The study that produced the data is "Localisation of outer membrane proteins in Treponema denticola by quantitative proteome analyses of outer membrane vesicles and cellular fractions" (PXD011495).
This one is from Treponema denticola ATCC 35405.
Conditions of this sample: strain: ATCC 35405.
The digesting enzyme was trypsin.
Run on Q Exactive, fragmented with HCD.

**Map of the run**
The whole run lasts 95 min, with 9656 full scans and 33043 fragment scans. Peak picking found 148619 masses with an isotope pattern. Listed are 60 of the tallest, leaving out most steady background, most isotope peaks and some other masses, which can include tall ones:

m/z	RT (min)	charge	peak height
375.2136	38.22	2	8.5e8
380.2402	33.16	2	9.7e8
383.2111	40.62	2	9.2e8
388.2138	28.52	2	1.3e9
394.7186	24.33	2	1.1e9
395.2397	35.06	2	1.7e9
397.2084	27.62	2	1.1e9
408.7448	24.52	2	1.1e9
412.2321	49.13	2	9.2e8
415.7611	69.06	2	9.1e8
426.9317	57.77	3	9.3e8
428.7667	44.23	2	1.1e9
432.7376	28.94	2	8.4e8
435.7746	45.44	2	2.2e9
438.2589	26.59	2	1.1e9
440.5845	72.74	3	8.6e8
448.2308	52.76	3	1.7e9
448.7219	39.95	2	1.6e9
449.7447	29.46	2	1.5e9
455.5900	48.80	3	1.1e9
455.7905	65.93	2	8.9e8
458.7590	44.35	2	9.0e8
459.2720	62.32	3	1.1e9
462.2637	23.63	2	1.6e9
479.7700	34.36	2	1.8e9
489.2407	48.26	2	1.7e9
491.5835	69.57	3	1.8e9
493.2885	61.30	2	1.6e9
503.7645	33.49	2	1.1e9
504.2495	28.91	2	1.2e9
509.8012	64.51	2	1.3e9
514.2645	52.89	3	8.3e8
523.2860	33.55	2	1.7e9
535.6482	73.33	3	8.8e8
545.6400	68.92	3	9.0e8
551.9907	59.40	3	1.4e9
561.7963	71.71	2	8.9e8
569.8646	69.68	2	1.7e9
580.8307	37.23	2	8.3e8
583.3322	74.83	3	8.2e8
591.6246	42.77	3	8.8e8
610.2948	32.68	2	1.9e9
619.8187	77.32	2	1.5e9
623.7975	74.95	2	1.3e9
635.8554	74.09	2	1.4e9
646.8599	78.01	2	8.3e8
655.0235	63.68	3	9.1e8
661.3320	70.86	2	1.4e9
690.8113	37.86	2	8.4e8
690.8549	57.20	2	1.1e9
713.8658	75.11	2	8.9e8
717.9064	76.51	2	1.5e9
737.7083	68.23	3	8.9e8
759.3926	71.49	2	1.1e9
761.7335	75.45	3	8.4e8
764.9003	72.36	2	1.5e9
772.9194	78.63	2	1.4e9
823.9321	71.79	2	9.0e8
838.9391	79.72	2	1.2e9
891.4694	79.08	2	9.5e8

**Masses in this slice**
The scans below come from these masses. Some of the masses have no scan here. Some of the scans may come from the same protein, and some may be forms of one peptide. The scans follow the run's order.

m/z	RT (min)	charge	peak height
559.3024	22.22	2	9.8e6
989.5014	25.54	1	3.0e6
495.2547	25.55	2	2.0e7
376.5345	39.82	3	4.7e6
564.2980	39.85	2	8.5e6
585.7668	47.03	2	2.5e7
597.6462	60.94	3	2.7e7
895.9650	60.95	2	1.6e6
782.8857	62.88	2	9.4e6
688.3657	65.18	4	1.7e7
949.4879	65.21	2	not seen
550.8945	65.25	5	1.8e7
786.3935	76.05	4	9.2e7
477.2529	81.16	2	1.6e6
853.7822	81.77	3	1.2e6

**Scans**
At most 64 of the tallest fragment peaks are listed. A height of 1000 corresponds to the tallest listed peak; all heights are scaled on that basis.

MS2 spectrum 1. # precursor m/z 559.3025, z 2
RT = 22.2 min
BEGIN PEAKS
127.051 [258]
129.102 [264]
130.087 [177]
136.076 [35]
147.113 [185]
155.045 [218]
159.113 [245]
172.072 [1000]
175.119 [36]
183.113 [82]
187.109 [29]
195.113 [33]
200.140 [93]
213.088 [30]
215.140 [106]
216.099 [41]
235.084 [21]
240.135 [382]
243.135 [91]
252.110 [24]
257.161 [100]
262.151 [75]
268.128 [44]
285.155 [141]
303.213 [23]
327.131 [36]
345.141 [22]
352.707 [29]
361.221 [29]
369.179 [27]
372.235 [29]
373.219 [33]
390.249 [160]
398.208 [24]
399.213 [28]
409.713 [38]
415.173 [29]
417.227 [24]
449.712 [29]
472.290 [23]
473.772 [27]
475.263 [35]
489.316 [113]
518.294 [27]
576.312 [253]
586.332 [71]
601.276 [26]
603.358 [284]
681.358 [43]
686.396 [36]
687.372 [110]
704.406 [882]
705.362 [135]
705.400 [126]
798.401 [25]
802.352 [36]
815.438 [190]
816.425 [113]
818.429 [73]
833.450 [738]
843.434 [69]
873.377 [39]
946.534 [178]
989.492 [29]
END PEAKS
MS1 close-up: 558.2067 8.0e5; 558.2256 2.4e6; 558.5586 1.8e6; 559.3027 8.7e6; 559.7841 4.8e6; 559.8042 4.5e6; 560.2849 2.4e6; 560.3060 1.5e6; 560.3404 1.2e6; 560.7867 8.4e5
Best hit: GNIETNVSRK
Posterior probability: 0.99
Alternatives: none close
Labelled peaks: y1-H2O (129.10), y1-NH3 (130.09), y1 (147.11), b2-NH3 (155.05), b2 (172.07), int IE-CO (215.14), int TN (216.10), int IE (243.14), a3 (257.16), b3-NH3 (268.13), b3 (285.16), y2 (303.21), int ETN-H2O (327.13), int ETN (345.14), y6++ (352.71), y3-H2O (372.24), y3-NH3 (373.22), y3 (390.25), y7++ (417.23), y4-NH3 (472.29), y8++ (473.77), y4 (489.32), y5-NH3 (586.33), y5 (603.36), y6-H2O (686.40), y6-NH3 (687.37), y6 (704.41), y7-H2O (815.44), y7-NH3 (816.43), y7 (833.45), y8 (946.53)
Looks chimeric with: SVNHYSNAVK, charge 2, m/z 559.78; its peaks: b2 (187.11), y5 (518.29), b5 (601.28), y6 (681.36), b7 (802.35)

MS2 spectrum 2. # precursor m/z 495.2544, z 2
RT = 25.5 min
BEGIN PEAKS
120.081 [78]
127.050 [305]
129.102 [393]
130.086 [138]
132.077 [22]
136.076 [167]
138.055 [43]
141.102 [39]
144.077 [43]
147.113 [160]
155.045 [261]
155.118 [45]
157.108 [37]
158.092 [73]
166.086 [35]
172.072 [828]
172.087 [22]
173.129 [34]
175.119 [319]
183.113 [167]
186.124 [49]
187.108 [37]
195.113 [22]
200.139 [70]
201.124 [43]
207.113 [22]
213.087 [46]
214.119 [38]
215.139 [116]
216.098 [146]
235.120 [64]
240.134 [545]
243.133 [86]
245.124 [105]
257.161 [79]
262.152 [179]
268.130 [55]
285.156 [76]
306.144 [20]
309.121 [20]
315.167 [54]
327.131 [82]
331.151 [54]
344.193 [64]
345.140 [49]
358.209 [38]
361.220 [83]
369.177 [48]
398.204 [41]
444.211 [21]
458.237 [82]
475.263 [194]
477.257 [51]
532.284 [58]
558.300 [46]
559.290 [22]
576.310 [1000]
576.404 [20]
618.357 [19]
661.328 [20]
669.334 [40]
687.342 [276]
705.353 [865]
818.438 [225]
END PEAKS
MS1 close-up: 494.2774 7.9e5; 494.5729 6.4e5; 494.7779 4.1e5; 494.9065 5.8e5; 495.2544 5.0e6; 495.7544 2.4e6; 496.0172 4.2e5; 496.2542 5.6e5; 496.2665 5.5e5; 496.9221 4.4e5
Relative to scan 1, this peptide measures about 128.10 Da lighter. Recurring here: that scan's b2 and b3. Moved by the same mass: that scan's y2 to 175.12 (y1 here), y3 to 262.15 (y2 here), y4 to 361.22 (y3 here), y5 to 475.26 (y4 here), y6 to 576.31 (y5 here).
Best hit: GNIETNVSR
Posterior probability: 0.99
Alternatives: none close
Labelled peaks: a2 (144.08), b2-NH3 (155.05), y1-H2O (157.11), y1-NH3 (158.09), b2 (172.07), y1 (175.12), int NV-CO (186.12), int VS (187.11), int NV (214.12), int IE-CO (215.14), int TN (216.10), int IE (243.13), y2-NH3 (245.12), a3 (257.16), y2 (262.15), b3-NH3 (268.13), b3 (285.16), int TNV (315.17), int ETN-H2O (327.13), y3-NH3 (344.19), int ETN (345.14), y3 (361.22), int ETNV (444.21), y4-NH3 (458.24), y4 (475.26), y5-H2O (558.30), y5 (576.31), y6-H2O (687.34), y6 (705.35), y7 (818.44)

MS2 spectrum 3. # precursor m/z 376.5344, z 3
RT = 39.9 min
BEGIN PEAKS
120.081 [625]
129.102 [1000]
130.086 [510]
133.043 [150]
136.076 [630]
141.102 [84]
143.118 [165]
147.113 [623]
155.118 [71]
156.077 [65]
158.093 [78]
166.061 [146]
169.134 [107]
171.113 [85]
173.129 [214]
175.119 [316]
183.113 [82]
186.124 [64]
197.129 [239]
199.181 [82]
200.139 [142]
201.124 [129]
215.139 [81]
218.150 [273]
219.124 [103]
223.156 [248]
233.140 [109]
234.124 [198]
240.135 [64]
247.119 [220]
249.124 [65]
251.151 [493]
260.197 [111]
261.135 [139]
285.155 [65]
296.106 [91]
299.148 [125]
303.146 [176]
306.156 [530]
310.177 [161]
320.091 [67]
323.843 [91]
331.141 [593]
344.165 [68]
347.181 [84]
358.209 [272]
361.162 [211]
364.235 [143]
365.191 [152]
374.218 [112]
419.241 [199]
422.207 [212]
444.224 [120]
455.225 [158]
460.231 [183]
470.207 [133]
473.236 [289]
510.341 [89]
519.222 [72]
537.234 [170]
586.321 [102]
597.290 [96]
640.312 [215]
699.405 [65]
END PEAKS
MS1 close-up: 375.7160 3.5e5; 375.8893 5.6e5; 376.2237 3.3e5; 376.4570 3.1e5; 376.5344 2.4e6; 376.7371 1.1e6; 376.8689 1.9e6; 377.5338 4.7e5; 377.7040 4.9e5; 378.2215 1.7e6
Best hit: NIHILDGM(+15.99)AK
Posterior probability: 0.98
Alternatives: none close
Labelled peaks: y1-H2O (129.10), y1-NH3 (130.09), y1 (147.11), a2 (200.14), y2-NH3 (201.12), y2 (218.15), b3-H2O (347.18), y4-CH4SO (358.21), b3 (365.19), y4 (422.21), y5-CH4SO (473.24), y5-H2O (519.22), y5 (537.23), y6-CH4SO (586.32), y7-CH4SO (699.41)

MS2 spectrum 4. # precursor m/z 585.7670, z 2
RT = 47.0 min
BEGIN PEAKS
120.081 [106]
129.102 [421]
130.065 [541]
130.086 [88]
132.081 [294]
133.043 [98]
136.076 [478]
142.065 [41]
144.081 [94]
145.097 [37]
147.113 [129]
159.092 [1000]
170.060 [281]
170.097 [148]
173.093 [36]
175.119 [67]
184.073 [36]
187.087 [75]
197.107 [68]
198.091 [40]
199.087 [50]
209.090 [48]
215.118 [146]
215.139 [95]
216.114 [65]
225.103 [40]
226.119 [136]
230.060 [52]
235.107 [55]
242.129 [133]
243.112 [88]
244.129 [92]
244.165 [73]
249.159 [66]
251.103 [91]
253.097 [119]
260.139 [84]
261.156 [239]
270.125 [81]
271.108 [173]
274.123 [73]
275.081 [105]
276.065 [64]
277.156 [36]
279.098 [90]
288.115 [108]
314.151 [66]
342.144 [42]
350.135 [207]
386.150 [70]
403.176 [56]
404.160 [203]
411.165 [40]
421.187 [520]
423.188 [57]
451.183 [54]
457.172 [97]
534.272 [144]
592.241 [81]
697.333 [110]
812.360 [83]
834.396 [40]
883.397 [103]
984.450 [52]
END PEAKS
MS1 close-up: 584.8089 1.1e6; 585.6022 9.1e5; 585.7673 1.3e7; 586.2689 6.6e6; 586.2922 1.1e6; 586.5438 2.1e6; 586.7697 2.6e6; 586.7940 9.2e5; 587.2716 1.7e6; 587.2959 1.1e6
Best hit: WTADYIC(+57.02)NK
Posterior probability: 0.99
Alternatives: none close
Labelled peaks: y1-H2O (129.10), y1-NH3 (130.09), Imm-C(cam) (133.04), Imm-Y (136.08), int TA-CO (145.10), y1 (147.11), Imm-W (159.09), int TA (173.09), y2-NH3 (244.13), int YI-CO (249.16), int DY-CO (251.10), a2 (260.14), y2 (261.16), b2-H2O (270.13), int IC(+57.02) (274.12), int C(+57.02)N (275.08), int YI (277.16), int DY (279.10), int ADY (350.14), y3-H2O (403.18), y3-NH3 (404.16), y3 (421.19), int TADY (451.18), y4 (534.27), y5 (697.33), y6 (812.36), y7 (883.40), y8 (984.45)

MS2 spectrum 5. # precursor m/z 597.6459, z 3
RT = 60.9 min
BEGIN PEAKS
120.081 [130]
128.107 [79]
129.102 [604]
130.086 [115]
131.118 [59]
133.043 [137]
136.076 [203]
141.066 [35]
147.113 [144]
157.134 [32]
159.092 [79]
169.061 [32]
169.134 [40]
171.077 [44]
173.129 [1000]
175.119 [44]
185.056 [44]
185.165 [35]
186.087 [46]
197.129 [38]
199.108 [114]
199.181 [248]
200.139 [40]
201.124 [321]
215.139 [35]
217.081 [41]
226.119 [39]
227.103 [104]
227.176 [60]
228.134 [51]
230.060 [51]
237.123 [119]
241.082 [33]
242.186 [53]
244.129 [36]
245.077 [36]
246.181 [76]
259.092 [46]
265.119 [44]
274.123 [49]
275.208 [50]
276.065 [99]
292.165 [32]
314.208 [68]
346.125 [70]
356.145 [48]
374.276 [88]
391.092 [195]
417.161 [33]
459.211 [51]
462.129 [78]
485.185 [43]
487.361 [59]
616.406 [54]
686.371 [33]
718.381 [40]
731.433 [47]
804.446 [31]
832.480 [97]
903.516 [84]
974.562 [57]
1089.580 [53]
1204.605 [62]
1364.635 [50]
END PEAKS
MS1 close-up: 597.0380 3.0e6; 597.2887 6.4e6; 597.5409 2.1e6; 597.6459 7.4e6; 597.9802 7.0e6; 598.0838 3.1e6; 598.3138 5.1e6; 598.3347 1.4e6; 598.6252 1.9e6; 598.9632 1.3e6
Best hit: SIIIC(+57.02)DDAATDELKVK
Posterior probability: 0.99
Alternatives: none close
Labelled peaks: y1-H2O (129.10), y1-NH3 (130.09), Imm-C(cam) (133.04), y1 (147.11), a2 (173.13), b2 (201.12), int AAT-H2O (226.12), int AAT (244.13), y2 (246.18), b3 (314.21), int TDE (346.13), y3 (374.28), int C(+57.02)DD (391.09), int ATDE (417.16), int TDEL (459.21), int C(+57.02)DDA (462.13), y4 (487.36), y5 (616.41), y6 (731.43), y7 (832.48), y8 (903.52), y9 (974.56), y10 (1089.58), y11 (1204.61), y12 (1364.64)

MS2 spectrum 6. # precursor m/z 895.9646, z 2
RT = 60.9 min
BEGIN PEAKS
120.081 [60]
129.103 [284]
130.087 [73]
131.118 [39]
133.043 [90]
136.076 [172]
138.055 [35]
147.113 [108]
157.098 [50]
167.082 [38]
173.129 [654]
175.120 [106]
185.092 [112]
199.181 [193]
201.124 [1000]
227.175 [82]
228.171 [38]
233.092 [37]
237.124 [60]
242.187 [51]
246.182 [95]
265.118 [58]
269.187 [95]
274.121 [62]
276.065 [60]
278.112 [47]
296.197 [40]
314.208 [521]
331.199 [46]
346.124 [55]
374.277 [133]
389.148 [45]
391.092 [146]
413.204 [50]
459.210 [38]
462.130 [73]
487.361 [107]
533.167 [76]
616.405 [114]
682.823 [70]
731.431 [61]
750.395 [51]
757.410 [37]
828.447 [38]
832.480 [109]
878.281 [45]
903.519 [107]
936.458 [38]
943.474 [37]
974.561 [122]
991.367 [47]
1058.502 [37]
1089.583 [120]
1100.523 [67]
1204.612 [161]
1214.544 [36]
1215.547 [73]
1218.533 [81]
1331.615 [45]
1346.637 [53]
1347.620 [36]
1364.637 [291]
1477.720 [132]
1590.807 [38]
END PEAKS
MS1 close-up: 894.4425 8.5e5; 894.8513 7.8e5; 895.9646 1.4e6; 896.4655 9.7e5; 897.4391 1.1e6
The same neutral mass as scan 5, in a different charge state and at about the same time. Shared peaks include scan 5's y5, y6, y7, y8, y9, y10, y11 and y12.
Best hit: SIIIC(+57.02)DDAATDELKVK
Posterior probability: 0.99
Alternatives: none close
Labelled peaks: y1-H2O (129.10), y1-NH3 (130.09), Imm-C(cam) (133.04), y1 (147.11), a2 (173.13), int II-CO (199.18), b2 (201.12), int II (227.18), y2-H2O (228.17), int LK (242.19), y2 (246.18), int IC(+57.02) (274.12), int C(+57.02)D (276.07), b3-H2O (296.20), b3 (314.21), int TDE (346.12), y3 (374.28), int IC(+57.02)D (389.15), int C(+57.02)DD (391.09), int TDEL (459.21), int C(+57.02)DDA (462.13), y4 (487.36), y5 (616.41), y12++ (682.82), y6 (731.43), y7 (832.48), y8 (903.52), y9 (974.56), y10 (1089.58), y11 (1204.61), y12-H2O (1346.64), y12-NH3 (1347.62), y12 (1364.64), y13 (1477.72), y14 (1590.81)

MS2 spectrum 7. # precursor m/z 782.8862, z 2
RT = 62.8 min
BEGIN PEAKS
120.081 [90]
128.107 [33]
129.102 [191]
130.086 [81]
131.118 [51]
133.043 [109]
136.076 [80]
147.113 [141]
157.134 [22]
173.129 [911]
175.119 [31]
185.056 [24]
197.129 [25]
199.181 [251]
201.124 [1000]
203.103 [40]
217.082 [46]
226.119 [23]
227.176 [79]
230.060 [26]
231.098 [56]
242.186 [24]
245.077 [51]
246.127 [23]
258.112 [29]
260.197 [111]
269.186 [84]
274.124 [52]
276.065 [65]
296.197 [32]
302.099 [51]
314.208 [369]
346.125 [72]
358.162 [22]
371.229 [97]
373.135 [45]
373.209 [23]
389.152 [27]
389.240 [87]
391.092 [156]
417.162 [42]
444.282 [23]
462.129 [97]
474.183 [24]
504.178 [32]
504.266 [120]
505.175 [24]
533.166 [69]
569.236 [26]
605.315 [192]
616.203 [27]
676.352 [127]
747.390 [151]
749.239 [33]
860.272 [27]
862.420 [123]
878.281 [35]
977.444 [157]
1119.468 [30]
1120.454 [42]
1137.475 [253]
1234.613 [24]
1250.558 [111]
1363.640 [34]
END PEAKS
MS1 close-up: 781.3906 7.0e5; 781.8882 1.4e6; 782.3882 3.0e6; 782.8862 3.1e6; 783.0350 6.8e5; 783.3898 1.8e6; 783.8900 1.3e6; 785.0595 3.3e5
Best hit: SIIIC(+57.02)DDAATDELK via the M+1 peak
Posterior probability: 0.99
Alternatives: none close
Labelled peaks: y1-H2O (129.10), y1-NH3 (130.09), Imm-C(cam) (133.04), y1 (147.11), a2 (173.13), int II-CO (199.18), b2 (201.12), int TD (217.08), int II (227.18), y2-H2O (242.19), int DE (245.08), int IC(+57.02)-CO (246.13), y2 (260.20), int IC(+57.02) (274.12), int C(+57.02)D (276.07), b3-H2O (296.20), int DDA (302.10), b3 (314.21), int TDE (346.13), int DEL (358.16), y3-H2O (371.23), int DDAA (373.14), int IC(+57.02)D (389.15), y3 (389.24), int C(+57.02)DD (391.09), int ATDE (417.16), int C(+57.02)DDA (462.13), int IC(+57.02)DD (504.18), y4 (504.27), y10++ (569.24), y5 (605.32), y6 (676.35), y7 (747.39), y8 (862.42), y9 (977.44), y10-H2O (1119.47), y10-NH3 (1120.45), y10 (1137.48), y11 (1250.56), y12 (1363.64)

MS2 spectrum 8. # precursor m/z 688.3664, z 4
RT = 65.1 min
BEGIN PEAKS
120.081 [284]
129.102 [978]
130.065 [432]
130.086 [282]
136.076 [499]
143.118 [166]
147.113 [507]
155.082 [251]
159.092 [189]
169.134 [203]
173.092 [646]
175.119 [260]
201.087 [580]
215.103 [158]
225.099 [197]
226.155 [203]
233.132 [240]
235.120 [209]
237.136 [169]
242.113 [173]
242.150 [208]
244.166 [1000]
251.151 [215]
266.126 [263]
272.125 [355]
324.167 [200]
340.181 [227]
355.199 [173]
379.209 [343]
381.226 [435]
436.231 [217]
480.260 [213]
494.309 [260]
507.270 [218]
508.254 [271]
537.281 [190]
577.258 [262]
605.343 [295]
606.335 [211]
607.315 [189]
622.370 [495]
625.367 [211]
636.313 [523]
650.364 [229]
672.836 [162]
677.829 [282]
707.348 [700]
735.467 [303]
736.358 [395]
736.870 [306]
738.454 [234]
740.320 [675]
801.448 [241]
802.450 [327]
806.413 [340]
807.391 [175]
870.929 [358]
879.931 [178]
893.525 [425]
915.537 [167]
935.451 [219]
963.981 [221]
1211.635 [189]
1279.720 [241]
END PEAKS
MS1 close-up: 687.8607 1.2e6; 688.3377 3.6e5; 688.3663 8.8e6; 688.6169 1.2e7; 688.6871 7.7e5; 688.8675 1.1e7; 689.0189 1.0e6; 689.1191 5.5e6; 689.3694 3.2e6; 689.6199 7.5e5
Best hit: AEAVHQAVEGGVSHVWTVSALQLHPK
Posterior probability: 0.99
Alternatives: none close
Labelled peaks: y1-H2O (129.10), y1-NH3 (130.09), y1 (147.11), Imm-W (159.09), a2 (173.09), b2 (201.09), int SH (225.10), y2-H2O (226.16), int HP (235.12), int VH (237.14), int LQ (242.15), y2 (244.17), int LH (251.15), int HQ (266.13), b3 (272.13), int VSH (324.17), int QLH (379.21), y3 (381.23), int AVHQ (436.23), a5 (480.26), y4 (494.31), b5 (508.25), y5-NH3 (605.34), y5 (622.37), b6 (636.31), b14-H2O++ (677.83), b7 (707.35), b8 (806.41), b17-H2O++ (870.93), b17++ (879.93), y8 (893.53), b9 (935.45), b19-H2O++ (963.98), y11 (1279.72)

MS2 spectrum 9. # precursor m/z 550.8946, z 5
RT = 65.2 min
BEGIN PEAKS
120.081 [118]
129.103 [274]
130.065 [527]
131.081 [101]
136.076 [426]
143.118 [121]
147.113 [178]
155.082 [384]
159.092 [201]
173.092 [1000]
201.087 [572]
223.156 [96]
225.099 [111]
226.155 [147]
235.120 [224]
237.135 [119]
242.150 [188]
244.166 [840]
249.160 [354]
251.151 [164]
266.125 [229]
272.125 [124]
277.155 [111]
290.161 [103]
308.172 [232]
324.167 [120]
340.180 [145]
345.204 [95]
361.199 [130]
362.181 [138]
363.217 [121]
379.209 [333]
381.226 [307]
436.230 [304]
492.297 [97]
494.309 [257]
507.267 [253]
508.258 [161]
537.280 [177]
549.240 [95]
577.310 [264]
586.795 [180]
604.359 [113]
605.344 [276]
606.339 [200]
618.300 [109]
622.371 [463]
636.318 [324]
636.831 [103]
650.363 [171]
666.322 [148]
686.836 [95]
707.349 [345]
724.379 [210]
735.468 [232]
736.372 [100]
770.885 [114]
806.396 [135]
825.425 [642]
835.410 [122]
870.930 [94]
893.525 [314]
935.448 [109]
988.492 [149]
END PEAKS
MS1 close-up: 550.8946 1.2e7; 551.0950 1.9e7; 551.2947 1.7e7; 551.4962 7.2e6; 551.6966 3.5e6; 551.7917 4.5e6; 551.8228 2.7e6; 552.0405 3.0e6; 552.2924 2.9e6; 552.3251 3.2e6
The same neutral mass as scan 8, at another charge and at about the same time. Shared peaks include that scan's b6, b7, y1, y2, y3, y4, y5 and y8.
Best hit: AEAVHQAVEGGVSHVWTVSALQLHPK
Posterior probability: 0.99
Alternatives: none close
Labelled peaks: y1-H2O (129.10), y1 (147.11), Imm-W (159.09), a2 (173.09), b2 (201.09), y2-H2O (226.16), y2 (244.17), b3 (272.13), int AVH (308.17), int VSH (324.17), y3-H2O (363.22), int QLH (379.21), y3 (381.23), int AVHQ (436.23), int LQLH (492.30), y4 (494.31), b5 (508.26), y5-NH3 (605.34), b13++ (618.30), y5 (622.37), b6 (636.32), b14++ (686.84), b7 (707.35), b15++ (736.37), b17-H2O++ (870.93), y8 (893.53)

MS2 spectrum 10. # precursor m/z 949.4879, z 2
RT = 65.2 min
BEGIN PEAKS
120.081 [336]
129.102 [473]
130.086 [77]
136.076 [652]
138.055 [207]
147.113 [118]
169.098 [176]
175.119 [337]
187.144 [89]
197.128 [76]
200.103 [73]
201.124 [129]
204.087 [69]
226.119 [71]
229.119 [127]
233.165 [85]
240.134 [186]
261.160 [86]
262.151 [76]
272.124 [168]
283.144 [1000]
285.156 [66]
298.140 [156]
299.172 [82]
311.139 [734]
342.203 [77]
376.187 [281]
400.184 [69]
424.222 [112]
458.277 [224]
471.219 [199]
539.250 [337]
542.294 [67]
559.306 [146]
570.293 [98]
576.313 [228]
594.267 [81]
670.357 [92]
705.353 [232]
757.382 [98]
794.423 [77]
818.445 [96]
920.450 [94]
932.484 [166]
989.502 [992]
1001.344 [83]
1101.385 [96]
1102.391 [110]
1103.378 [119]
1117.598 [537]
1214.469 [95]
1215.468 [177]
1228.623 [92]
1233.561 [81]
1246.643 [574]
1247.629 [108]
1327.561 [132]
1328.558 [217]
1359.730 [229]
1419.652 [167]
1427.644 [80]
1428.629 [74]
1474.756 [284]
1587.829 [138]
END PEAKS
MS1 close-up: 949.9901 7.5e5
Against scan 2, this peptide measures about 908.47 Da heavier. Recurring here: that scan's y1, y2, y5, y6 and y7.
Best hit: YFLDIEKGNIETNVSR
Posterior probability: 0.99
Alternatives: none close
Labelled peaks: Imm-F (120.08), Imm-Y (136.08), y1 (175.12), int LD-CO (201.12), int LD (229.12), int FL-CO (233.17), int FL (261.16), y2 (262.15), a2 (283.14), int GNI (285.16), b2 (311.14), int LDI (342.20), int FLD (376.19), b3 (424.22), b4 (539.25), y10++ (559.31), y5 (576.31), y6 (705.35), y14++ (794.42), y7 (818.45), y8 (932.48), y9 (989.50), y10 (1117.60), y11-H2O (1228.62), y11 (1246.64), y12 (1359.73), y13 (1474.76), y14 (1587.83)

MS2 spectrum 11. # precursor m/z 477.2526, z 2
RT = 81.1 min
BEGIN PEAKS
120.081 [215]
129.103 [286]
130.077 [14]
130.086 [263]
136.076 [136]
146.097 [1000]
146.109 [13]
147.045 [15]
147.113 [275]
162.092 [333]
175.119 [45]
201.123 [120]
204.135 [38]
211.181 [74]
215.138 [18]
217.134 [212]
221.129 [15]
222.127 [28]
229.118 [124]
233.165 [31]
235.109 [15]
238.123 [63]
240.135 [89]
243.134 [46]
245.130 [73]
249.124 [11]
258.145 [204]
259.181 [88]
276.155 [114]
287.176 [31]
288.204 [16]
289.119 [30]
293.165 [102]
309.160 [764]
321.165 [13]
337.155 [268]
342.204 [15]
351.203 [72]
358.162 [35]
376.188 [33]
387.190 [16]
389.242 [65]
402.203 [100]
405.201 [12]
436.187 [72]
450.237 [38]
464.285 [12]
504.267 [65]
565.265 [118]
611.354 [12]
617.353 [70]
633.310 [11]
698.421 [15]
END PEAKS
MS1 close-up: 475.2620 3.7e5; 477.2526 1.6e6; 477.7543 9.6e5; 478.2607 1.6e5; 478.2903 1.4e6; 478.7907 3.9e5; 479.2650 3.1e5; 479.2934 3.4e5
Best hit: (+26.02)-YFLDIEK
Posterior probability: 0.85
Alternatives: none close
Labelled peaks: Imm-F (120.08), y1-H2O (129.10), y1-NH3 (130.09), Imm-Y (136.08), y1 (147.11), a1 (162.09), int LD-CO (201.12), int IE-CO (215.14), int LD (229.12), int IE (243.13), y2-H2O (258.15), y2 (276.16), a2 (309.16), b2 (337.16), int LDI (342.20), int DIE (358.16), int FLD (376.19), y3 (389.24), b3 (450.24), y4 (504.27), b4 (565.27), y5 (617.35)

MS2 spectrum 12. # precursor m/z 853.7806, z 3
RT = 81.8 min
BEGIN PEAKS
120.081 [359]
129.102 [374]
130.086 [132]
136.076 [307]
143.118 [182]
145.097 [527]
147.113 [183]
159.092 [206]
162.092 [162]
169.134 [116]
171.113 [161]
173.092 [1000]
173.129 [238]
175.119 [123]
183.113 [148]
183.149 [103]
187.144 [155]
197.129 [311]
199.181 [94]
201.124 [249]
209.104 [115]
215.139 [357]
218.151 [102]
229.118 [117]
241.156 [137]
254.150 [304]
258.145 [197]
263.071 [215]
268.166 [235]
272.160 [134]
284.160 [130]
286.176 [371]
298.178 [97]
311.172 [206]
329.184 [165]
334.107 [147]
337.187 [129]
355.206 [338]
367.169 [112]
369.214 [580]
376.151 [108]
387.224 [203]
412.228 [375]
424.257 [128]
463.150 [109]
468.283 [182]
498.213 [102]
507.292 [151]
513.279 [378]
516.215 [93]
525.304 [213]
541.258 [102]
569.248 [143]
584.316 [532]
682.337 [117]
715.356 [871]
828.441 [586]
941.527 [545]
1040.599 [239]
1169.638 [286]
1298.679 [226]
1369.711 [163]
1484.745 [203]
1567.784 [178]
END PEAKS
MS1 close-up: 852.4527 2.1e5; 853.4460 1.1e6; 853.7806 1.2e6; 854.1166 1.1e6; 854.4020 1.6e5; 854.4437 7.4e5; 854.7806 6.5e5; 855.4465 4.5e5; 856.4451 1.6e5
Best hit: TALTVGIGTIM(+15.99)DAEEVLIMATGHAK via the M+1 peak
Posterior probability: 0.99
Alternatives: none close
Labelled peaks: y1-H2O (129.10), y1-NH3 (130.09), int GI-CO (143.12), a2 (145.10), y1 (147.11), int GI (171.11), b2 (173.09), int LT-CO (187.14), int LT-H2O (197.13), y2-NH3 (201.12), int HA (209.10), int LT (215.14), y2 (218.15), int EV (229.12), int IGT-H2O (254.15), int TVG (258.15), int M(+15.99)D (263.07), b3-H2O (268.17), int IGT (272.16), b3 (286.18), int GIGT (329.18), int M(+15.99)DA (334.11), y3 (355.21), b4-H2O (369.21), int IM(+15.99)D (376.15), b4 (387.22), y4 (412.23), int M(+15.99)DAE (463.15), b5-H2O (468.28), y5 (513.28), b6-H2O (525.30), y6 (584.32), y7 (715.36), y8 (828.44), y9 (941.53), y10 (1040.60), y11 (1169.64), y12 (1298.68), y13 (1369.71), y14 (1484.75), y15-CH4SO (1567.78)

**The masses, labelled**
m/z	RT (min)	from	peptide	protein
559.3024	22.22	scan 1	GNIETNVSRK	nagB
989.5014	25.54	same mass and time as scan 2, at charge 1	GNIETNVSR	nagB
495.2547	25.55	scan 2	GNIETNVSR	nagB
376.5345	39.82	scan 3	NIHILDGM(+15.99)AK	nagB
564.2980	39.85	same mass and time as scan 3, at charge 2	NIHILDGM(+15.99)AK	nagB
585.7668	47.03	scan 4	WTADYIC(+57.02)NK	nagB
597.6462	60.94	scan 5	SIIIC(+57.02)DDAATDELKVK	nagB
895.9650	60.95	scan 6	SIIIC(+57.02)DDAATDELKVK	nagB
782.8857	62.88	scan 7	SIIIC(+57.02)DDAATDELK via the M+1 peak	nagB
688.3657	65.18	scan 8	AEAVHQAVEGGVSHVWTVSALQLHPK	nagB
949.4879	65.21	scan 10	YFLDIEKGNIETNVSR	nagB
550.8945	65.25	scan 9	AEAVHQAVEGGVSHVWTVSALQLHPK	nagB
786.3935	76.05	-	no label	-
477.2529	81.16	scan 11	(+26.02)-YFLDIEK	nagB
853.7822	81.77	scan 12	TALTVGIGTIM(+15.99)DAEEVLIMATGHAK via the M+1 peak	nagB

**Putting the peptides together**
- Scans 1, 2, 3, 4, 5, 6, 7, 8, 9, 10, 11 and 12: 10 peptides of Glucosamine-6-phosphate deaminase (nagB, Q73QV6). These scans cover residues 15-23, 103-112, 184-250 and 254-270 of its 270 residues.